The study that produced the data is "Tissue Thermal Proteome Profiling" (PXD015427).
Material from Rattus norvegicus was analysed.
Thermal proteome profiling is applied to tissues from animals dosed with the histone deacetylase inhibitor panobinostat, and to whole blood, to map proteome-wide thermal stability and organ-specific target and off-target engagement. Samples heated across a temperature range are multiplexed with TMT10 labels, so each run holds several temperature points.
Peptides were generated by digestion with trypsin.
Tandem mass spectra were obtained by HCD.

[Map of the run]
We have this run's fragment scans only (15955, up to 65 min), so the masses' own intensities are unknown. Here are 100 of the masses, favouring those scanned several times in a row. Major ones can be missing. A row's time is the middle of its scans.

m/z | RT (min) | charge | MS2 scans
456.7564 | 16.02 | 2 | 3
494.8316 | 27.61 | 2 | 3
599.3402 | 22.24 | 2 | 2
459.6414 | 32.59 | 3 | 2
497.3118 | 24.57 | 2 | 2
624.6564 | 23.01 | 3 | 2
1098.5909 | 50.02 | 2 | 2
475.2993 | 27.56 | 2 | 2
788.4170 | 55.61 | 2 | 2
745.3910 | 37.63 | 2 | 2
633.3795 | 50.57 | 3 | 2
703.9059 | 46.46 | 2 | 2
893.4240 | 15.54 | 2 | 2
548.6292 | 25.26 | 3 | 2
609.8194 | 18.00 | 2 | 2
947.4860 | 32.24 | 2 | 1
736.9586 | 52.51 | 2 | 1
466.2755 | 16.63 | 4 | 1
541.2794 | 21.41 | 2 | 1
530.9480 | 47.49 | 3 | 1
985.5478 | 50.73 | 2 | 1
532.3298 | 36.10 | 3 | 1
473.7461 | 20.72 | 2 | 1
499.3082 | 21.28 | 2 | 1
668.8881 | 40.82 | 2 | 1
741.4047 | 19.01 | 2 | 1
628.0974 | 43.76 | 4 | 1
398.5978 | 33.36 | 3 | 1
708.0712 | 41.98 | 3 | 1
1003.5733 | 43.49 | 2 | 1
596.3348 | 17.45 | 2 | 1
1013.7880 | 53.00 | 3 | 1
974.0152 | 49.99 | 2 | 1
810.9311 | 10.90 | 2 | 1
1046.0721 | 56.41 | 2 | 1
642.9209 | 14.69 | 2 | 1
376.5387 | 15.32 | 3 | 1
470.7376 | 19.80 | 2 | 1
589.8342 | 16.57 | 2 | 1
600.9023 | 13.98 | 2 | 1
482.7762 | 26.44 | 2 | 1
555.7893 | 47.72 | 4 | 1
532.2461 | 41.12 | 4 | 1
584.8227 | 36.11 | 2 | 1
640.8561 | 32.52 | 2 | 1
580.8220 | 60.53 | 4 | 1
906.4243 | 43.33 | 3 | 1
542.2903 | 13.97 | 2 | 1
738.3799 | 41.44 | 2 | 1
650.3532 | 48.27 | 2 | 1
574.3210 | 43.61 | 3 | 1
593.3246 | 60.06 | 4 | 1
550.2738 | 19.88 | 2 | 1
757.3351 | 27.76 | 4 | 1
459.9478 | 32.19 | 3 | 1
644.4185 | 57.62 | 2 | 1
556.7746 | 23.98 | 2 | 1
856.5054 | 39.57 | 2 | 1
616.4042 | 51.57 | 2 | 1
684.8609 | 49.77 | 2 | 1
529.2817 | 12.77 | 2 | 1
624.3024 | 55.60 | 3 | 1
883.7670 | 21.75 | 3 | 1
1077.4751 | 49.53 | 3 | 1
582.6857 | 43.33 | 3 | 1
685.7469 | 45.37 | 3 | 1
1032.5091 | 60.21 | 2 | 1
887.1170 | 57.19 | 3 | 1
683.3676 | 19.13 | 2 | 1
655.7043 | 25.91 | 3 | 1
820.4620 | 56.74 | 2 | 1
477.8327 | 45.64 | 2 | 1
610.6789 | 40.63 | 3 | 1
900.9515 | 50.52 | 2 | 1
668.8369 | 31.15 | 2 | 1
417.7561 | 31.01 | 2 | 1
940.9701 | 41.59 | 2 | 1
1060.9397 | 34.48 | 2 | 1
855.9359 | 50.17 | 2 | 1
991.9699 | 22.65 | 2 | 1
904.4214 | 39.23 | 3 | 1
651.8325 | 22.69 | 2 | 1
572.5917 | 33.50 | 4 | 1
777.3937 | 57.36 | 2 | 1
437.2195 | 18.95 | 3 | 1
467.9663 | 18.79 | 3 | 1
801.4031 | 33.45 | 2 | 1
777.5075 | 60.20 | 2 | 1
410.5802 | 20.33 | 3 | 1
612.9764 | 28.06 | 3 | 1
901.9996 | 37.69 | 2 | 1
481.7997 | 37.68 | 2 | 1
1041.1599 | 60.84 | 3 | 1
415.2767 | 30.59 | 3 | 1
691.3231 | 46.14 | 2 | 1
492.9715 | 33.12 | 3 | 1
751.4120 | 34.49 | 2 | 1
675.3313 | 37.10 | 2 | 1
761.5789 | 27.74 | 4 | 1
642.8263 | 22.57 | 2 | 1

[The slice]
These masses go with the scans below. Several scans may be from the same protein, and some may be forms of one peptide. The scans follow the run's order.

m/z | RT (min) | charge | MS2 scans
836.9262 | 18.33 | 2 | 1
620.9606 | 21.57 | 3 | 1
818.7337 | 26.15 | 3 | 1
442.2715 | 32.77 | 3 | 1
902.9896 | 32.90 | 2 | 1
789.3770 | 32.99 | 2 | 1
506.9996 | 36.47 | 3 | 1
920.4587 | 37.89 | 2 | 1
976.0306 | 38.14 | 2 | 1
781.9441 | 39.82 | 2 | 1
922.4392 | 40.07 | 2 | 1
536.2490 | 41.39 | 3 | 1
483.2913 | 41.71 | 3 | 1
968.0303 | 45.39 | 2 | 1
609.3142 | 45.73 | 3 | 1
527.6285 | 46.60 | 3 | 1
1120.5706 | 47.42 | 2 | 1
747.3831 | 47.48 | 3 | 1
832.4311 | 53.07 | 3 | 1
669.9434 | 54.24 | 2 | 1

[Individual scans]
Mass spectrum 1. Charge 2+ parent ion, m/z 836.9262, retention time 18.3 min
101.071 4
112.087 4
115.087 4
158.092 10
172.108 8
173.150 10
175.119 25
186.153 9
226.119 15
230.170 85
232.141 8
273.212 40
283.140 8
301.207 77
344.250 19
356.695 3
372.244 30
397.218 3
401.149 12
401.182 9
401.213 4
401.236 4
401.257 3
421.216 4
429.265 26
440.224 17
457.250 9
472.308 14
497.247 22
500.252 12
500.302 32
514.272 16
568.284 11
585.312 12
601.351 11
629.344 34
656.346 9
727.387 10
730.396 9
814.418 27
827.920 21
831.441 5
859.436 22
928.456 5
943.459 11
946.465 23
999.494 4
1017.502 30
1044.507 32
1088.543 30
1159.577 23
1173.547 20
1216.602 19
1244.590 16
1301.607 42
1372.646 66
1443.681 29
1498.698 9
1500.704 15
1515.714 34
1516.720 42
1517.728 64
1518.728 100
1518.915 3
Putative IDs:
  (tmt)-AAGAETESAAAGPQGR (confidence 99%)
Ions assigned:
| m/z | ion |
|---|---|
| 101.071 | imm Q |
| 112.087 | imm R-NH3 |
| 158.092 | y(1)-NH3 |
| 175.119 | y(1) |
| 226.119 | internal PQ |
| 230.170 | cleaved tag |
| 232.141 | y(2) |
| 273.212 | a(1) |
| 283.140 | internal GPQ |
| 301.207 | b(1) |
| 344.250 | a(2) |
| 372.244 | b(2) |
| 429.265 | b(3) |
| 440.224 | y(4)-NH3 |
| 457.250 | y(4) |
| 472.308 | a(4) |
| 497.247 | y(5)-NH3 |
| 500.302 | b(4) |
| 514.272 | y(5) |
| 568.284 | y(6)-NH3 |
| 585.312 | y(6) |
| 601.351 | a(5) |
| 629.344 | b(5) |
| 656.346 | y(7) |
| 727.387 | y(8) |
| 730.396 | b(6) |
| 814.418 | y(9) |
| 827.920 | prec-H2O^2 |
| 831.441 | a(7) |
| 859.436 | b(7) |
| 928.456 | b(8)-H2O |
| 943.459 | y(10) |
| 946.465 | b(8) |
| 999.494 | b(9)-H2O |
| 1017.502 | b(9) |
| 1044.507 | y(11) |
| 1088.543 | b(10) |
| 1159.577 | b(11) |
| 1173.547 | y(12) |
| 1216.602 | b(12) |
| 1244.590 | y(13) |
| 1301.607 | y(14) |
| 1372.646 | y(15) |

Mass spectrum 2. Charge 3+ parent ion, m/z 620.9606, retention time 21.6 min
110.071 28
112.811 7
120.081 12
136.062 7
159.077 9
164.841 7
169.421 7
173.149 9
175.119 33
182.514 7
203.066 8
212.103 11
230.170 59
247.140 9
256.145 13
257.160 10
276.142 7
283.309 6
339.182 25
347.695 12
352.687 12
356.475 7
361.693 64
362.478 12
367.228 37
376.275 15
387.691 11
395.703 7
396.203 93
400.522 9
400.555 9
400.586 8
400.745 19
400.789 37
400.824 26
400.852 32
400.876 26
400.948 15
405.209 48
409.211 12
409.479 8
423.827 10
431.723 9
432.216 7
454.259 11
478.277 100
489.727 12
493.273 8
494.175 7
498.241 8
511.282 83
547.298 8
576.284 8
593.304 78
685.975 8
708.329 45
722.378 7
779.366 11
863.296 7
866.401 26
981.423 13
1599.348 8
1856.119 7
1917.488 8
Putative IDs:
  (tmt)-HSGPNSADSAN(deam)DGFVR (confidence 99%)
Ions assigned:
| m/z | ion |
|---|---|
| 110.071 | imm H |
| 120.081 | imm F |
| 159.077 | internal SA |
| 175.119 | y(1) |
| 203.066 | internal DS |
| 212.103 | internal PN |
| 230.170 | cleaved tag |
| 247.140 | b(3)-H2O^2 |
| 256.145 | b(3)^2 |
| 257.160 | y(2)-NH3 |
| 352.687 | b(5)-H2O^2 |
| 361.693 | b(5)^2 |
| 367.228 | b(1) |
| 396.203 | b(6)-H2O^2 |
| 405.209 | b(6)^2 |
| 431.723 | b(7)-H2O^2 |
| 432.216 | b(7)-NH3^2 |
| 454.259 | b(2) |
| 478.277 | y(4) |
| 489.727 | b(8)-NH3^2 |
| 493.273 | b(3)-H2O |
| 498.241 | b(8)^2 |
| 511.282 | b(3) |
| 576.284 | y(5)-NH3 |
| 593.304 | y(5) |
| 708.329 | y(6) |
| 722.378 | b(5) |
| 779.366 | y(7) |
| 866.401 | y(8) |
| 981.423 | y(9) |

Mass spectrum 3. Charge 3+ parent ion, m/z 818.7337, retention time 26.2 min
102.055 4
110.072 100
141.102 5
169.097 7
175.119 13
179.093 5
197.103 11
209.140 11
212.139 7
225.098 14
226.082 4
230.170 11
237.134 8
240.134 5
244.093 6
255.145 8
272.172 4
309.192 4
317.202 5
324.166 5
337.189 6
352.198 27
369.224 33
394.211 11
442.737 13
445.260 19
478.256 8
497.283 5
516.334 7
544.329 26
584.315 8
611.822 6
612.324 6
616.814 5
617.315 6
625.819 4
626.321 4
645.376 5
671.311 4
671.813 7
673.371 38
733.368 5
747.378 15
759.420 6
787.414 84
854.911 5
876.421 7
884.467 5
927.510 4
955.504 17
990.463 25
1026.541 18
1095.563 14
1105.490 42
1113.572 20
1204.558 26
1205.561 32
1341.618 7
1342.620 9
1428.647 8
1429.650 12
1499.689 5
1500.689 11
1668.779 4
Putative IDs:
  (tmt)-SQVENPAASHVDNEYSQPPR (confidence 99%)
Ions assigned:
| m/z | ion |
|---|---|
| 102.055 | imm E |
| 110.072 | imm H |
| 141.102 | internal PA-CO |
| 169.097 | internal PA |
| 175.119 | y(1) |
| 197.103 | internal SH-CO |
| 209.140 | internal HV-CO |
| 225.098 | internal SH |
| 226.082 | internal EN-H2O |
| 230.170 | cleaved tag |
| 237.134 | internal HV |
| 240.134 | internal PAA |
| 244.093 | internal EN |
| 255.145 | y(2)-NH3 |
| 272.172 | y(2) |
| 317.202 | b(1) |
| 324.166 | internal SHV |
| 352.198 | y(3)-NH3 |
| 369.224 | y(3) |
| 445.260 | b(2) |
| 497.283 | y(4) |
| 516.334 | a(3) |
| 544.329 | b(3) |
| 584.315 | y(5) |
| 616.814 | b(10)-H2O^2 |
| 617.315 | b(10)-H2O^2 iso1 |
| 625.819 | b(10)^2 |
| 626.321 | b(10)^2 iso1 |
| 645.376 | a(4) |
| 671.311 | y(11)^2 |
| 671.813 | y(11)^2 iso1 |
| 673.371 | b(4) |
| 747.378 | y(6) |
| 759.420 | a(5) |
| 787.414 | b(5) |
| 876.421 | y(7) |
| 884.467 | b(6) |
| 927.510 | a(7) |
| 955.504 | b(7) |
| 990.463 | y(8) |
| 1026.541 | b(8) |
| 1095.563 | b(9)-H2O |
| 1105.490 | y(9) |
| 1113.572 | b(9) |
| 1204.558 | y(10) |
| 1205.561 | y(10) iso1 |
| 1341.618 | y(11) |
| 1342.620 | y(11) iso1 |
| 1428.647 | y(12) |
| 1429.650 | y(12) iso1 |
| 1499.689 | y(13) |

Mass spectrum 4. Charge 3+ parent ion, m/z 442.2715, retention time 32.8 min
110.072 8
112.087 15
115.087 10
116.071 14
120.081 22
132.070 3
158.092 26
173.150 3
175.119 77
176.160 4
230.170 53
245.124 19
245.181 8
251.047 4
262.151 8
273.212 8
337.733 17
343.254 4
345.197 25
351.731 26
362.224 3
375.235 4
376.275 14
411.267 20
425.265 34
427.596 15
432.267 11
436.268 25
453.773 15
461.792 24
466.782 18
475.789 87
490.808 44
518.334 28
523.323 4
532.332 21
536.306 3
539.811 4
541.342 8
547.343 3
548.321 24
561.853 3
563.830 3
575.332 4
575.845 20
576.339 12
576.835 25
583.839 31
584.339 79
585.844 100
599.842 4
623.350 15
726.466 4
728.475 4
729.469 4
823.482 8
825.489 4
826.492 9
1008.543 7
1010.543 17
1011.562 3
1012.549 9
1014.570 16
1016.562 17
Putative IDs:
  (tmt)-DK(tmt)FTISR (confidence 98%)
Ions assigned:
| m/z | ion |
|---|---|
| 112.087 | imm R-NH3 |
| 120.081 | imm F |
| 158.092 | y(1)-NH3 |
| 175.119 | y(1) |
| 230.170 | cleaved tag |
| 245.124 | y(2)-NH3 |
| 262.151 | y(2) |
| 345.197 | b(1) |
| 351.731 | b(2)^2 |
| 375.235 | y(3) |
| 425.265 | b(3)^2 |
| 436.268 | prec-H2O^3 |
| 466.782 | b(4)-H2O^2 |
| 475.789 | b(4)^2 |
| 490.808 | y(6)^2 |
| 523.323 | b(5)-H2O^2 |
| 532.332 | b(5)^2 |
| 575.845 | b(6)^2 |
| 623.350 | y(5) |

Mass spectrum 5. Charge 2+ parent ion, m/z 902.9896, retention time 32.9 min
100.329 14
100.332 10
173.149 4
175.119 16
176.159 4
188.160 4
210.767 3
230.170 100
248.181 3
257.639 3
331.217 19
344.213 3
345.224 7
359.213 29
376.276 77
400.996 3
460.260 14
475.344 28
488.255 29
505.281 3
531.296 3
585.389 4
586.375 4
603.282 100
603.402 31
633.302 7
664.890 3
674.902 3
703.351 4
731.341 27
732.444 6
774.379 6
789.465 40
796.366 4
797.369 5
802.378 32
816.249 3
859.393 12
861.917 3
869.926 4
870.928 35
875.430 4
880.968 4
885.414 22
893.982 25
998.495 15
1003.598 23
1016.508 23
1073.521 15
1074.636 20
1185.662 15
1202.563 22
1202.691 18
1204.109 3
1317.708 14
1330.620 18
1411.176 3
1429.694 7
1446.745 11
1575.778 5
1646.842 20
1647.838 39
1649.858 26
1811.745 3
Putative IDs:
  (tmt)-EEDQATLGEQVK(tmt) (confidence 99%)
Ions assigned:
| m/z | ion |
|---|---|
| 230.170 | cleaved tag |
| 331.217 | a(1) |
| 359.213 | b(1) |
| 376.276 | y(1) |
| 460.260 | a(2) |
| 475.344 | y(2) |
| 488.255 | b(2) |
| 585.389 | y(3)-H2O |
| 586.375 | y(3)-NH3 |
| 603.282 | b(3) |
| 603.402 | y(3) |
| 731.341 | b(4) |
| 732.444 | y(4) |
| 774.379 | a(5) |
| 789.465 | y(5) |
| 802.378 | b(5) |
| 885.414 | b(6)-H2O |
| 893.982 | prec-H2O^2 |
| 998.495 | b(7)-H2O |
| 1003.598 | y(7) |
| 1016.508 | b(7) |
| 1073.521 | b(8) |
| 1074.636 | y(8) |
| 1185.662 | y(9)-NH3 |
| 1202.563 | b(9) |
| 1202.691 | y(9) |
| 1317.708 | y(10) |
| 1330.620 | b(10) |
| 1429.694 | b(11) |

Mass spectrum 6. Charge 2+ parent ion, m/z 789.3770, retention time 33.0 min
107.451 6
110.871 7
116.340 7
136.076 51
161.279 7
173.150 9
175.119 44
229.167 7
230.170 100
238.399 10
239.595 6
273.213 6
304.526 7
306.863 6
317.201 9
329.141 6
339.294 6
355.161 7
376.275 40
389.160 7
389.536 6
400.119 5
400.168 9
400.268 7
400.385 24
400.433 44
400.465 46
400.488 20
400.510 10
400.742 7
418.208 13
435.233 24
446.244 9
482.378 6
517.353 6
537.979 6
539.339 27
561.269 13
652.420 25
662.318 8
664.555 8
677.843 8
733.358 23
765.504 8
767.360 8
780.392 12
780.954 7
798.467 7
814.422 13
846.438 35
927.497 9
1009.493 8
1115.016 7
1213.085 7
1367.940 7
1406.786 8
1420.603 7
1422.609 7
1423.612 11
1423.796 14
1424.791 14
Putative IDs:
  (tmt)-SEDTAIYYC(cam)AR (confidence 80%)
  (tmt)-SEDTALYYC(cam)AR (confidence 20%)
Ions assigned (first sequence):
| m/z | ion |
|---|---|
| 136.076 | imm Y |
| 175.119 | y(1) |
| 230.170 | cleaved tag |
| 317.201 | b(1) |
| 389.160 | y(3)-NH3 |
| 446.244 | b(2) |
| 561.269 | b(3) |
| 662.318 | b(4) |
| 733.358 | b(5) |
| 846.438 | b(6) |
| 1009.493 | b(7) |

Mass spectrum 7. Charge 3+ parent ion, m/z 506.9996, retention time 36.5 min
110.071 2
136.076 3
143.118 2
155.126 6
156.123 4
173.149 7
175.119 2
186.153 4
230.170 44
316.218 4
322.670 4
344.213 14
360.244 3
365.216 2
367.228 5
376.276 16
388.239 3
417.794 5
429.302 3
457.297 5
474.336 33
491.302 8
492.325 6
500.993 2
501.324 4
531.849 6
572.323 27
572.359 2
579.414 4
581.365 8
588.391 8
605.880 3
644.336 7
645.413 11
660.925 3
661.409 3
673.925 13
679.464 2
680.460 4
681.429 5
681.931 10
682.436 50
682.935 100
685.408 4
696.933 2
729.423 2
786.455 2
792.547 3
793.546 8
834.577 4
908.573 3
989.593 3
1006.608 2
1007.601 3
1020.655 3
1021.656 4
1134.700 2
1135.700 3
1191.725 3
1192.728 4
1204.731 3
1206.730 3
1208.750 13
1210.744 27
Putative IDs:
  (tmt)-NLDITK(tmt)K(tmt) (confidence 99%)
Ions assigned:
| m/z | ion |
|---|---|
| 230.170 | cleaved tag |
| 316.218 | a(1) |
| 344.213 | b(1) |
| 376.276 | y(1) |
| 417.794 | y(3)^2 |
| 429.302 | a(2) |
| 457.297 | b(2) |
| 474.336 | y(4)^2 |
| 500.993 | prec-H2O^3 |
| 501.324 | prec-NH3^3 |
| 531.849 | y(5)^2 |
| 572.323 | b(3) |
| 572.359 | b(6)^2 |
| 588.391 | y(6)^2 |
| 685.408 | b(4) |
| 786.455 | b(5) |
| 834.577 | y(3) |

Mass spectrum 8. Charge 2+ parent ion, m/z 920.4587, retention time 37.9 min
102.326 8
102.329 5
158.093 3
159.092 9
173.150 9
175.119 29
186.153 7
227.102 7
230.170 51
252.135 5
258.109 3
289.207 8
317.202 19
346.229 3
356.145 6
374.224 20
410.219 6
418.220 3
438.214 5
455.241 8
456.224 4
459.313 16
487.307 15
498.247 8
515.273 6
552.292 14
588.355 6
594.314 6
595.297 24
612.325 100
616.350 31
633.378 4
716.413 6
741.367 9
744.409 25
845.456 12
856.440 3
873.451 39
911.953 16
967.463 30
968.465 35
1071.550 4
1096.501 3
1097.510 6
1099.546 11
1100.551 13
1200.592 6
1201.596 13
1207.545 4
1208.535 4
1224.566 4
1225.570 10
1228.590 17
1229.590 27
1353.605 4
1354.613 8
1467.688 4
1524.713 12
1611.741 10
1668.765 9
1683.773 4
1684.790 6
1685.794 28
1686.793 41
Putative IDs:
  (tmt)-SGLEQEPEEPPGWR (confidence 99%)
Ions assigned:
| m/z | ion |
|---|---|
| 158.093 | y(1)-NH3 |
| 159.092 | imm W |
| 175.119 | y(1) |
| 227.102 | internal EP |
| 230.170 | cleaved tag |
| 252.135 | internal PPG |
| 258.109 | internal EQ |
| 289.207 | a(1) |
| 317.202 | b(1) |
| 346.229 | a(2) |
| 356.145 | internal EPE |
| 374.224 | b(2) |
| 418.220 | y(3) |
| 438.214 | internal PPGW |
| 459.313 | a(3) |
| 487.307 | b(3) |
| 498.247 | y(4)-NH3 |
| 515.273 | y(4) |
| 588.355 | a(4) |
| 595.297 | y(5)-NH3 |
| 612.325 | y(5) |
| 616.350 | b(4) |
| 716.413 | a(5) |
| 741.367 | y(6) |
| 744.409 | b(5) |
| 845.456 | a(6) |
| 873.451 | b(6) |
| 967.463 | y(8) |
| 968.465 | y(8) iso1 |
| 1071.550 | a(8) |
| 1096.501 | y(9) |
| 1099.546 | b(8) |
| 1100.551 | b(8) iso1 |
| 1200.592 | a(9) |
| 1207.545 | y(10)-NH3 |
| 1224.566 | y(10) |
| 1228.590 | b(9) |
| 1353.605 | y(11) |

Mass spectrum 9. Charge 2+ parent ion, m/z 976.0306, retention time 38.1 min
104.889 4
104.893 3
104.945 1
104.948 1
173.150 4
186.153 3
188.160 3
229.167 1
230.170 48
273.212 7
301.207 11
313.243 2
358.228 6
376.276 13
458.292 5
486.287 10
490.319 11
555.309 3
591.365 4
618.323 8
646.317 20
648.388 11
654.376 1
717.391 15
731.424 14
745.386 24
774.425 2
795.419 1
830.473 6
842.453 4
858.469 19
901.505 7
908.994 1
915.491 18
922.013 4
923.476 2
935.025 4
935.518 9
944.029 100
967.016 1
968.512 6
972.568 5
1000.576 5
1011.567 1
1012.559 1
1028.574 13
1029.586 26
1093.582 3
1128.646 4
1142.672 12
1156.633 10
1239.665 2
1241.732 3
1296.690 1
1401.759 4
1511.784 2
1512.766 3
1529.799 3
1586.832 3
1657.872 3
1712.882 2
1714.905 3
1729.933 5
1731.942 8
Putative IDs:
  (tmt)-AGQC(cam)VIGLQM(ox)GTNK(tmt) (confidence 99%)
Ions assigned:
| m/z | ion |
|---|---|
| 230.170 | cleaved tag |
| 273.212 | a(1) |
| 301.207 | b(1) |
| 358.228 | b(2) |
| 376.276 | y(1) |
| 458.292 | a(3) |
| 486.287 | b(3) |
| 490.319 | y(2) |
| 591.365 | y(3) |
| 618.323 | a(4) |
| 646.317 | b(4) |
| 648.388 | y(4) |
| 717.391 | a(5) |
| 731.424 | y(5)-CH4SO |
| 745.386 | b(5) |
| 795.419 | y(5) |
| 830.473 | a(6) |
| 858.469 | b(6) |
| 915.491 | b(7) |
| 923.476 | y(6) |
| 944.029 | prec-CH4SO^2 |
| 967.016 | prec-H2O^2 |
| 972.568 | y(7)-CH4SO |
| 1000.576 | a(8) |
| 1028.574 | b(8) |
| 1029.586 | y(8)-CH4SO |
| 1093.582 | y(8) |
| 1128.646 | a(9) |
| 1142.672 | y(9)-CH4SO |
| 1156.633 | b(9) |
| 1239.665 | b(10)-CH4SO |
| 1241.732 | y(10)-CH4SO |
| 1296.690 | b(11)-CH4SO |
| 1511.784 | b(13)-CH4SO |

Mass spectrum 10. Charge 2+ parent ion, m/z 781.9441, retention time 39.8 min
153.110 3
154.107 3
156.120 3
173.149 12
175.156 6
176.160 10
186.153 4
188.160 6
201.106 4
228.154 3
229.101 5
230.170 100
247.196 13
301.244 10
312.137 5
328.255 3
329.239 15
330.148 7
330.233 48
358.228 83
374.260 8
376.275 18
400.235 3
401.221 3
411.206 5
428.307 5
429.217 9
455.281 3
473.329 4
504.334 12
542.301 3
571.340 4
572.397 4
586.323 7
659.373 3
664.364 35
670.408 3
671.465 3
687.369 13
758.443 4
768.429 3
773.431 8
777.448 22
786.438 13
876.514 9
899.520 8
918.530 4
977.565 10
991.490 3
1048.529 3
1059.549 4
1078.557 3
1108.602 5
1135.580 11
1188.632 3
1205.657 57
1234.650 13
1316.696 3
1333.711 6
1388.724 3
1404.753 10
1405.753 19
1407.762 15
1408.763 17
Putative IDs:
  (tmt)-QPMTVIC(cam)QK(tmt) (confidence 99%)
Ions assigned:
| m/z | ion |
|---|---|
| 201.106 | internal PM-CO |
| 229.101 | internal PM |
| 230.170 | cleaved tag |
| 312.137 | internal PMT-H2O |
| 330.148 | internal PMT |
| 330.233 | a(1) |
| 358.228 | b(1) |
| 376.275 | y(1) |
| 429.217 | internal PMTV |
| 455.281 | b(2) |
| 504.334 | y(2) |
| 542.301 | internal PMTVI |
| 586.323 | b(3) |
| 659.373 | a(4) |
| 664.364 | y(3) |
| 687.369 | b(4) |
| 758.443 | a(5) |
| 768.429 | b(5)-H2O |
| 773.431 | prec-NH3^2 |
| 777.448 | y(4) |
| 786.438 | b(5) |
| 876.514 | y(5) |
| 899.520 | b(6) |
| 977.565 | y(6) |
| 1059.549 | b(7) |
| 1108.602 | y(7) |
| 1188.632 | y(8)-NH3 |
| 1205.657 | y(8) |

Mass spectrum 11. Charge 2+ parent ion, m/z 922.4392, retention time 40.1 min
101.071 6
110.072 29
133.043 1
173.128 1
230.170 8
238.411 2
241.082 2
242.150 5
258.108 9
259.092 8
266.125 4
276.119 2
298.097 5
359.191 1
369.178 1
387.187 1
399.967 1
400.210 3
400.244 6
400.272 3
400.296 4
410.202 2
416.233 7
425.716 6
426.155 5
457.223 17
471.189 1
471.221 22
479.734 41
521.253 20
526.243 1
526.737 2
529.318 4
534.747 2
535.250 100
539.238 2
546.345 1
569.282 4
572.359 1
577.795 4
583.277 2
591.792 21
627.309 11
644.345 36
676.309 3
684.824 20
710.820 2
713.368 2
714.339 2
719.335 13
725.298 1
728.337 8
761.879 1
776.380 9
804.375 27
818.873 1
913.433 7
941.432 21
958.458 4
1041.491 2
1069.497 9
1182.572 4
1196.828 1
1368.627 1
Putative IDs:
  (tmt)-GELDC(cam)HQLADSLQE (confidence 99%)
Ions assigned:
| m/z | ion |
|---|---|
| 101.071 | imm Q |
| 110.072 | imm H |
| 133.043 | imm C(cam) |
| 230.170 | cleaved tag |
| 242.150 | internal QL |
| 258.108 | y(2)-H2O |
| 259.092 | y(2)-NH3 |
| 266.125 | internal HQ |
| 276.119 | y(2) |
| 298.097 | internal C(cam)H |
| 387.187 | internal LADS |
| 416.233 | b(2) |
| 426.155 | internal C(cam)HQ |
| 526.243 | b(7)-H2O^2 |
| 526.737 | b(7)-NH3^2 |
| 529.318 | b(3) |
| 535.250 | b(7)^2 |
| 539.238 | internal C(cam)HQL |
| 583.277 | b(8)-NH3^2 |
| 591.792 | b(8)^2 |
| 627.309 | b(9)^2 |
| 644.345 | b(4) |
| 676.309 | b(10)-NH3^2 |
| 684.824 | b(10)^2 |
| 719.335 | b(11)-H2O^2 |
| 728.337 | b(11)^2 |
| 776.380 | a(5) |
| 804.375 | b(5) |
| 913.433 | prec-H2O^2 |
| 941.432 | b(6) |
| 1041.491 | a(7) |
| 1069.497 | b(7) |
| 1182.572 | b(8) |

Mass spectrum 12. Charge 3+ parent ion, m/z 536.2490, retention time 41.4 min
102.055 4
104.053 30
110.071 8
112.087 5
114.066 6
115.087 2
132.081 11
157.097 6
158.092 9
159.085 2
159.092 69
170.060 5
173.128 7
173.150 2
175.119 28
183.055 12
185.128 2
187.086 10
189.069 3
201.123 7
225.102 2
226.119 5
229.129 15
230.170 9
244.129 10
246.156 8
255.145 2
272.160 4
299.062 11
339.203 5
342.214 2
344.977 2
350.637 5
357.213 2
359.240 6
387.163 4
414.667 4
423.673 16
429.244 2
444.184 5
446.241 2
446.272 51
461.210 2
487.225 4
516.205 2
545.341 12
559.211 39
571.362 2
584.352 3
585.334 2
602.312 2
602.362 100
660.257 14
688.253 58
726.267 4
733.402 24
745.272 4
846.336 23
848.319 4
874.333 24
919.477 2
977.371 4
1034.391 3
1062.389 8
Putative IDs:
  GDRDDEWMGVSLAR (confidence 99%)
Ions assigned:
| m/z | ion |
|---|---|
| 102.055 | imm E |
| 104.053 | imm M |
| 112.087 | imm R-NH3 |
| 157.097 | internal GV |
| 158.092 | y(1)-NH3 |
| 159.092 | imm W |
| 173.128 | internal SL-CO |
| 175.119 | y(1) |
| 185.128 | internal LA |
| 189.069 | internal MG |
| 201.123 | internal SL |
| 226.119 | internal GVS-H2O |
| 229.129 | y(2)-NH3 |
| 244.129 | internal GVS |
| 246.156 | y(2) |
| 272.160 | internal SLA |
| 342.214 | y(3)-NH3 |
| 357.213 | internal GVSL |
| 359.240 | y(3) |
| 387.163 | internal DRD |
| 429.244 | y(4)-NH3 |
| 444.184 | b(4) |
| 446.272 | y(4) |
| 516.205 | internal RDDE |
| 545.341 | y(5) |
| 559.211 | b(5) |
| 584.352 | y(6)-H2O |
| 585.334 | y(6)-NH3 |
| 602.362 | y(6) |
| 660.257 | a(6) |
| 688.253 | b(6) |
| 733.402 | y(7) |
| 846.336 | a(7) |
| 874.333 | b(7) |
| 919.477 | y(8) |
| 1062.389 | b(9) |

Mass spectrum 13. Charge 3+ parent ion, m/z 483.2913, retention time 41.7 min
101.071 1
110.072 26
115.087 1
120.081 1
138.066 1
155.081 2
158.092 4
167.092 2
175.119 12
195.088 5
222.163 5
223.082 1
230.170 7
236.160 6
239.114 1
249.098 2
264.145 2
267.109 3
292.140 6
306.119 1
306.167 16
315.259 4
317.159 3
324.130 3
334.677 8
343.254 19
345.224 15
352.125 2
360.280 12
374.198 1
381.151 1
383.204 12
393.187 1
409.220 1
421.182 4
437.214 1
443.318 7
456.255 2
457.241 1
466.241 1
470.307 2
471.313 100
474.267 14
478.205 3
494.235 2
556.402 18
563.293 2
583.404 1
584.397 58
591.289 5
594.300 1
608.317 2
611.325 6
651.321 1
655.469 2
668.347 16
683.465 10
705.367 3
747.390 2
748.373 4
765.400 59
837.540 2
Putative IDs:
  (tmt)-LQLVPGHEGLR (confidence 99%)
Ions assigned:
| m/z | ion |
|---|---|
| 101.071 | imm Q |
| 110.072 | imm H |
| 155.081 | internal PG |
| 158.092 | y(1)-NH3 |
| 167.092 | internal GH-CO |
| 175.119 | y(1) |
| 195.088 | internal GH |
| 230.170 | cleaved tag |
| 239.114 | internal HE-CO |
| 249.098 | internal HE-H2O |
| 267.109 | internal HE |
| 292.140 | internal PGH |
| 306.119 | internal GHE-H2O |
| 306.167 | y(5)^2 |
| 315.259 | a(1) |
| 324.130 | internal GHE |
| 334.677 | y(6)^2 |
| 343.254 | b(1) |
| 345.224 | y(3) |
| 374.198 | y(7)-H2O^2 |
| 381.151 | internal GHEG |
| 383.204 | y(7)^2 |
| 421.182 | internal PGHE |
| 437.214 | internal HEGL |
| 443.318 | a(2) |
| 456.255 | y(4)-H2O |
| 457.241 | y(4)-NH3 |
| 471.313 | b(2) |
| 474.267 | y(4) |
| 478.205 | internal PGHEG |
| 556.402 | a(3) |
| 584.397 | b(3) |
| 591.289 | internal PGHEGL |
| 594.300 | y(5)-NH3 |
| 611.325 | y(5) |
| 651.321 | y(6)-NH3 |
| 655.469 | a(4) |
| 668.347 | y(6) |
| 683.465 | b(4) |
| 747.390 | y(7)-H2O |
| 748.373 | y(7)-NH3 |
| 765.400 | y(7) |
| 837.540 | b(6) |

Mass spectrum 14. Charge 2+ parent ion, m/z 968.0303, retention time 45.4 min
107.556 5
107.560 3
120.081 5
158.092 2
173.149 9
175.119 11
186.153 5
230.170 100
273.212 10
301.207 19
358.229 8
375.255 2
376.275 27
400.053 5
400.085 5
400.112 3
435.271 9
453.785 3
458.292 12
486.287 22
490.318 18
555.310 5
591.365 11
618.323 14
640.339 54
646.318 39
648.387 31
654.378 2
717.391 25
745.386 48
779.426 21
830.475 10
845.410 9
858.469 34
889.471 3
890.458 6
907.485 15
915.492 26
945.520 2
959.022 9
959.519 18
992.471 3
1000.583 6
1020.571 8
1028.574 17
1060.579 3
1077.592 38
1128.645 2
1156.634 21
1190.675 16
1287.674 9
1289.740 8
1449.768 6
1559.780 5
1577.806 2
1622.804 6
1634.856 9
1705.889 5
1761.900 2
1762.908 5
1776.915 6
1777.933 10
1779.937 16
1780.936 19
Relative to scan 9, this peptide measures about 16.00 Da lighter. Recurring here: that scan's b(6), b(7), b(8), b(9), y(1), y(2), y(3) and y(4). Moved by the same mass: scan 9's y(5) to 779.426, y(6) to 907.485, y(8) to 1077.592.
Putative IDs:
  (tmt)-AGQC(cam)VIGLQMGTNK(tmt) (confidence 99%)
Ions assigned:
| m/z | ion |
|---|---|
| 230.170 | cleaved tag |
| 273.212 | a(1) |
| 301.207 | b(1) |
| 358.229 | b(2) |
| 376.275 | y(1) |
| 458.292 | a(3) |
| 486.287 | b(3) |
| 490.318 | y(2) |
| 591.365 | y(3) |
| 618.323 | a(4) |
| 646.318 | b(4) |
| 648.387 | y(4) |
| 717.391 | a(5) |
| 745.386 | b(5) |
| 779.426 | y(5) |
| 830.475 | a(6) |
| 858.469 | b(6) |
| 889.471 | y(6)-H2O |
| 890.458 | y(6)-NH3 |
| 907.485 | y(6) |
| 915.492 | b(7) |
| 959.022 | prec-H2O^2 |
| 959.519 | prec-NH3^2 |
| 1000.583 | a(8) |
| 1020.571 | y(7) |
| 1028.574 | b(8) |
| 1077.592 | y(8) |
| 1128.645 | a(9) |
| 1156.634 | b(9) |
| 1190.675 | y(9) |
| 1287.674 | b(10) |
| 1289.740 | y(10) |
| 1449.768 | y(11) |
| 1559.780 | b(13) |
| 1634.856 | y(13) |

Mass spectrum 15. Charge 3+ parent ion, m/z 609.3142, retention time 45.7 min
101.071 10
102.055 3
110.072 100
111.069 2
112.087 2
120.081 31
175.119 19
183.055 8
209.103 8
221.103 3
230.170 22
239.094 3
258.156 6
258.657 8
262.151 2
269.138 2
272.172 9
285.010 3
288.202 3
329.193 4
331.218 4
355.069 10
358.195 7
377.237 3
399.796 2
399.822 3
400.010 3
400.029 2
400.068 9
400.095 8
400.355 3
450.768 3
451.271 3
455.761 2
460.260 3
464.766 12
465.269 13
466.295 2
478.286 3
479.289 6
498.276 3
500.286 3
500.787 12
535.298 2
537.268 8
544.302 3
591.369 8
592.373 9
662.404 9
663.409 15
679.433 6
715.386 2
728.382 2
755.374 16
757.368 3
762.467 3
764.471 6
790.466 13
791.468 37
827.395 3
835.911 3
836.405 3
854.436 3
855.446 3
Putative IDs:
  (tmt)-FC(cam)AFVQEAESRPR (confidence 85%)
Ions assigned:
| m/z | ion |
|---|---|
| 101.071 | imm Q |
| 102.055 | imm E |
| 112.087 | imm R-NH3 |
| 120.081 | imm F |
| 175.119 | y(1) |
| 230.170 | cleaved tag |
| 258.156 | y(4)^2 |
| 272.172 | y(2) |
| 358.195 | y(6)^2 |
| 377.237 | b(1) |
| 498.276 | y(4)-NH3 |
| 537.268 | b(2) |
| 715.386 | y(6) |
| 755.374 | b(4) |
| 827.395 | y(7)-NH3 |
| 854.436 | b(5) |
| 855.446 | b(5) iso1 |

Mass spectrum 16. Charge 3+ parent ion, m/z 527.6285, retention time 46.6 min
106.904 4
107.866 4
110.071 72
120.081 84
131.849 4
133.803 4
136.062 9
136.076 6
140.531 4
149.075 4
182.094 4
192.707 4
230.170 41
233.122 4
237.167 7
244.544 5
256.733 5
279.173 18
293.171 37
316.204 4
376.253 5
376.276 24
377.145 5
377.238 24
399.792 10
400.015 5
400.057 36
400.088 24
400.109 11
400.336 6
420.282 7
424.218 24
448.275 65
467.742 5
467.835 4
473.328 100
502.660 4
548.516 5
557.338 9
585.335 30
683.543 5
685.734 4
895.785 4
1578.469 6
Putative IDs: not identified

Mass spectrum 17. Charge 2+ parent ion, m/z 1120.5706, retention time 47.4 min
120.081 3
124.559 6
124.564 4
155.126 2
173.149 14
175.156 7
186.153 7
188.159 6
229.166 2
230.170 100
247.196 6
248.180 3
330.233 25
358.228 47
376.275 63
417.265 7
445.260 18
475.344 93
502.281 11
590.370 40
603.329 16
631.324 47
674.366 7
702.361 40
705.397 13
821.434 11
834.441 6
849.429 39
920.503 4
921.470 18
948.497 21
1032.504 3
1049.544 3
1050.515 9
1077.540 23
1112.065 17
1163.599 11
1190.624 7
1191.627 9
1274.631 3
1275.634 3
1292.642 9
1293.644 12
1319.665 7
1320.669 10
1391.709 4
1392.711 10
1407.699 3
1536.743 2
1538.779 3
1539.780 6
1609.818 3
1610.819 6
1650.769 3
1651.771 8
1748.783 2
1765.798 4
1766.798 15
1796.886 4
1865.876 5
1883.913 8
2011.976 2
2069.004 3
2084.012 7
Putative IDs:
  (tmt)-QSGEAFVELESEDDVK(tmt) (confidence 99%)
Ions assigned:
| m/z | ion |
|---|---|
| 120.081 | imm F |
| 230.170 | cleaved tag |
| 330.233 | a(1) |
| 358.228 | b(1) |
| 376.275 | y(1) |
| 417.265 | a(2) |
| 445.260 | b(2) |
| 475.344 | y(2) |
| 502.281 | b(3) |
| 590.370 | y(3) |
| 603.329 | a(4) |
| 631.324 | b(4) |
| 674.366 | a(5) |
| 702.361 | b(5) |
| 705.397 | y(4) |
| 821.434 | a(6) |
| 834.441 | y(5) |
| 849.429 | b(6) |
| 920.503 | a(7) |
| 921.470 | y(6) |
| 948.497 | b(7) |
| 1032.504 | y(7)-H2O |
| 1049.544 | a(8) |
| 1050.515 | y(7) |
| 1077.540 | b(8) |
| 1112.065 | prec-NH3^2 |
| 1163.599 | y(8) |
| 1190.624 | b(9) |
| 1191.627 | b(9) iso1 |
| 1274.631 | y(9)-H2O |
| 1275.634 | y(9)-H2O iso1 |
| 1292.642 | y(9) |
| 1293.644 | y(9) iso1 |
| 1319.665 | b(10) |
| 1320.669 | b(10) iso1 |
| 1391.709 | y(10) |
| 1538.779 | y(11) |
| 1609.818 | y(12) |
| 1650.769 | b(13) |
| 1765.798 | b(14) |
| 1865.876 | y(15)-NH3 |

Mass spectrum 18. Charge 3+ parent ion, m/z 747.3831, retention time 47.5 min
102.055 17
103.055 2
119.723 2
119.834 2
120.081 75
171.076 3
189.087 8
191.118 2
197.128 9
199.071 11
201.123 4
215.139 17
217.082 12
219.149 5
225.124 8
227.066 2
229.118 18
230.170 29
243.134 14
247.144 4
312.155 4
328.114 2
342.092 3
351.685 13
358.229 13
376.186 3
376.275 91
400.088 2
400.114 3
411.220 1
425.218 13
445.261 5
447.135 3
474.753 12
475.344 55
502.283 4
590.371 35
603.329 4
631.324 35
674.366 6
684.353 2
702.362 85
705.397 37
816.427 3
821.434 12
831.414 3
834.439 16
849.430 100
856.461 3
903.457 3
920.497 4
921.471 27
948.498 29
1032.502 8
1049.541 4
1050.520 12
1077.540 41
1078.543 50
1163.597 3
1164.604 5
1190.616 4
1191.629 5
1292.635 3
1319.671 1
The same neutral mass as scan 17, in a different charge state and at about the same time. The peaks in common include scan 17's y(2), y(3), y(4), y(5), y(6), y(7), y(8) and y(9).
Putative IDs:
  (tmt)-QSGEAFVELESEDDVK(tmt) (confidence 99%)
Ions assigned:
| m/z | ion |
|---|---|
| 102.055 | imm E |
| 120.081 | imm F |
| 189.087 | internal ES-CO |
| 199.071 | internal ES-H2O |
| 201.123 | internal VE-CO |
| 215.139 | internal EL-CO |
| 217.082 | internal ES |
| 219.149 | internal FV-CO |
| 225.124 | internal EL-H2O |
| 229.118 | internal VE |
| 230.170 | cleaved tag |
| 243.134 | internal EL |
| 247.144 | internal FV |
| 358.229 | b(1) |
| 376.186 | internal FVE |
| 376.275 | y(1) |
| 445.261 | b(2) |
| 447.135 | internal SEDD |
| 475.344 | y(2) |
| 502.283 | b(3) |
| 590.371 | y(3) |
| 603.329 | a(4) |
| 631.324 | b(4) |
| 674.366 | a(5) |
| 684.353 | b(5)-H2O |
| 702.362 | b(5) |
| 705.397 | y(4) |
| 816.427 | y(5)-H2O |
| 821.434 | a(6) |
| 831.414 | b(6)-H2O |
| 834.439 | y(5) |
| 849.430 | b(6) |
| 903.457 | y(6)-H2O |
| 920.497 | a(7) |
| 921.471 | y(6) |
| 948.498 | b(7) |
| 1032.502 | y(7)-H2O |
| 1049.541 | a(8) |
| 1050.520 | y(7) |
| 1077.540 | b(8) |
| 1078.543 | b(8) iso1 |
| 1163.597 | y(8) |
| 1164.604 | y(8) iso1 |
| 1190.616 | b(9) |
| 1292.635 | y(9) |
| 1319.671 | b(10) |

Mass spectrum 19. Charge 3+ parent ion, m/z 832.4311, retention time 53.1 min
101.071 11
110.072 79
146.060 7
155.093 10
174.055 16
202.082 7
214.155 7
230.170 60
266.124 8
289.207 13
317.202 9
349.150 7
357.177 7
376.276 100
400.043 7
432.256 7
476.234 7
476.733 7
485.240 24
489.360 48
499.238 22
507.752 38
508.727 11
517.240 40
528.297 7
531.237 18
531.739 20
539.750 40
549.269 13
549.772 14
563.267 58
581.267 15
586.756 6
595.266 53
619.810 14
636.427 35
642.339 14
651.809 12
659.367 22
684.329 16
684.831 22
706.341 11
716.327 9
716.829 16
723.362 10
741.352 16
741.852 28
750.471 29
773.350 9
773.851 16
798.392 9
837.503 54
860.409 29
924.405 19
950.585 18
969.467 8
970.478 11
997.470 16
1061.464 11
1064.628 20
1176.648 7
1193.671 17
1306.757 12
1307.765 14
Putative IDs:
  (tmt)-SM(ox)QNW(diox)HQLENLSNFIK(tmt) (confidence 90%)
Ions assigned:
| m/z | ion |
|---|---|
| 101.071 | imm Q |
| 110.072 | imm H |
| 202.082 | internal SN |
| 230.170 | cleaved tag |
| 266.124 | internal HQ |
| 289.207 | a(1) |
| 317.202 | b(1) |
| 349.150 | internal SNF |
| 357.177 | internal LEN |
| 376.276 | y(1) |
| 489.360 | y(2) |
| 528.297 | b(3)-CH4SO |
| 531.237 | b(6)^2 |
| 531.739 | b(6)^2 iso1 |
| 586.756 | b(7)-NH3^2 |
| 595.266 | b(7)^2 |
| 636.427 | y(3) |
| 642.339 | b(4)-CH4SO |
| 651.809 | b(8)^2 |
| 706.341 | b(4) |
| 716.327 | b(9)^2 |
| 750.471 | y(4) |
| 773.350 | b(10)^2 |
| 773.851 | b(10)^2 iso1 |
| 837.503 | y(5) |
| 860.409 | b(5)-CH4SO |
| 924.405 | b(5) |
| 950.585 | y(6) |
| 997.470 | b(6)-CH4SO |
| 1061.464 | b(6) |
| 1064.628 | y(7) |
| 1176.648 | y(8)-NH3 |
| 1193.671 | y(8) |
| 1306.757 | y(9) |
| 1307.765 | y(9) iso1 |

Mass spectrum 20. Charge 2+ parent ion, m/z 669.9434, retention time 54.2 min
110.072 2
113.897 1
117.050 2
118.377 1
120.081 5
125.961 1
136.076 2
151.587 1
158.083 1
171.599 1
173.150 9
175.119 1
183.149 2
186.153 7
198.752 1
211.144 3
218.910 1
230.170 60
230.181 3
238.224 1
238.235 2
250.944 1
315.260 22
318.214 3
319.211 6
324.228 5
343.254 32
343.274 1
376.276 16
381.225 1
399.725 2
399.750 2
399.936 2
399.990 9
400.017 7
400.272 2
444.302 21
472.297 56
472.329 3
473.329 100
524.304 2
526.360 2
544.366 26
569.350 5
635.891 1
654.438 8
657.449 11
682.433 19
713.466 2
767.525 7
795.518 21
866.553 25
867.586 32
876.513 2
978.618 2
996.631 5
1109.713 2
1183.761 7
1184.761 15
Putative IDs:
  (tmt)-LEPLLAPK(tmt) (confidence 99%)
Ions assigned:
| m/z | ion |
|---|---|
| 183.149 | internal PL-CO |
| 211.144 | internal PL |
| 230.170 | cleaved tag |
| 315.260 | a(1) |
| 324.228 | internal PLL |
| 343.254 | b(1) |
| 376.276 | y(1) |
| 444.302 | a(2) |
| 472.297 | b(2) |
| 473.329 | y(2) |
| 544.366 | y(3) |
| 569.350 | b(3) |
| 654.438 | a(4) |
| 657.449 | y(4) |
| 682.433 | b(4) |
| 767.525 | a(5) |
| 795.518 | b(5) |
| 866.553 | b(6) |
| 867.586 | y(6) |
| 978.618 | y(7)-H2O |
| 996.631 | y(7) |

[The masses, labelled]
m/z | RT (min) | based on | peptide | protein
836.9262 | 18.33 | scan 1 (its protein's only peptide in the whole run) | (tmt)-AAGAETESAAAGPQGR | Shpk (rests on one peptide)
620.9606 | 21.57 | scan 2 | (tmt)-HSGPNSADSAN(deam)DGFVR | Hnrnpf
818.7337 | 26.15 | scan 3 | (tmt)-SQVENPAASHVDNEYSQPPR | Cd5
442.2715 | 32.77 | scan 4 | (tmt)-DK(tmt)FTISR | Ig-like domain-containing protein (A0ABK0M4I6)
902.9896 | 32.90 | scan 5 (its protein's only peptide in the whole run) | (tmt)-EEDQATLGEQVK(tmt) | Rsrc1 (rests on one peptide)
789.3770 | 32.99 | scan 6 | (tmt)-SEDTAIYYC(cam)AR (I or L uncertain) | Ig-like domain-containing protein (A0ABK0M4I6)
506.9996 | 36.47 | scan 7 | (tmt)-NLDITK(tmt)K(tmt) | Arhgef1
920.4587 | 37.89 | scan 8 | (tmt)-SGLEQEPEEPPGWR | Arhgef1
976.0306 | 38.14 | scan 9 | (tmt)-AGQC(cam)VIGLQM(ox)GTNK(tmt) | Cnn2
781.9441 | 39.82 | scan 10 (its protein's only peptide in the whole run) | (tmt)-QPMTVIC(cam)QK(tmt) | C4bpa (rests on one peptide)
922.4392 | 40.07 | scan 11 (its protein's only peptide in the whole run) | (tmt)-GELDC(cam)HQLADSLQE | Igfbp4 (rests on one peptide)
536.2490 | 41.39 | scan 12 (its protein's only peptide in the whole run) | GDRDDEWMGVSLAR | Itga9 (rests on one peptide)
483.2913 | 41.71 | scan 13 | (tmt)-LQLVPGHEGLR | Cd5
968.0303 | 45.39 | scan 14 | (tmt)-AGQC(cam)VIGLQMGTNK(tmt) | Cnn2
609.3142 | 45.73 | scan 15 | (tmt)-FC(cam)AFVQEAESRPR | Arhgef1
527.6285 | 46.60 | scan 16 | no label | -
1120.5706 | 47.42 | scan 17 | (tmt)-QSGEAFVELESEDDVK(tmt) | Hnrnpf
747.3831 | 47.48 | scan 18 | (tmt)-QSGEAFVELESEDDVK(tmt) | Hnrnpf
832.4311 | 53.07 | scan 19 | (tmt)-SM(ox)QNW(diox)HQLENLSNFIK(tmt) | Cnn2
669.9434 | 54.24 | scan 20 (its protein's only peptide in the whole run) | (tmt)-LEPLLAPK(tmt) | Pitpnm1 (rests on one peptide)

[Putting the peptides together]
- Scans 2, 17 and 18: 2 peptides of Heterogeneous nuclear ribonucleoprotein F (Hnrnpf, Q794E4). These scans cover residues 53-68 and 99-114 of its 415 residues.
- Scans 3 and 13: 2 peptides of T-cell surface glycoprotein CD5 (Cd5, P51882). These scans cover residues 157-167 and 435-454 of its 491 residues.
- Scans 4 and 6: 2 peptides of Ig-like domain-containing protein (A0ABK0M4I6). These scans cover residues 66-72 and 88-98 of its 120 residues.
- Scans 7, 8 and 15: 3 peptides of Rho guanine nucleotide exchange factor 1 (Arhgef1, Q9Z1I6). These scans cover residues 384-397, 534-546 and 638-644 of its 919 residues.
- Scans 9, 14 and 19: 2 peptides of Calponin (Cnn2, A0ABK0M5V0). These scans cover residues 78-93 and 161-174 of its 442 residues.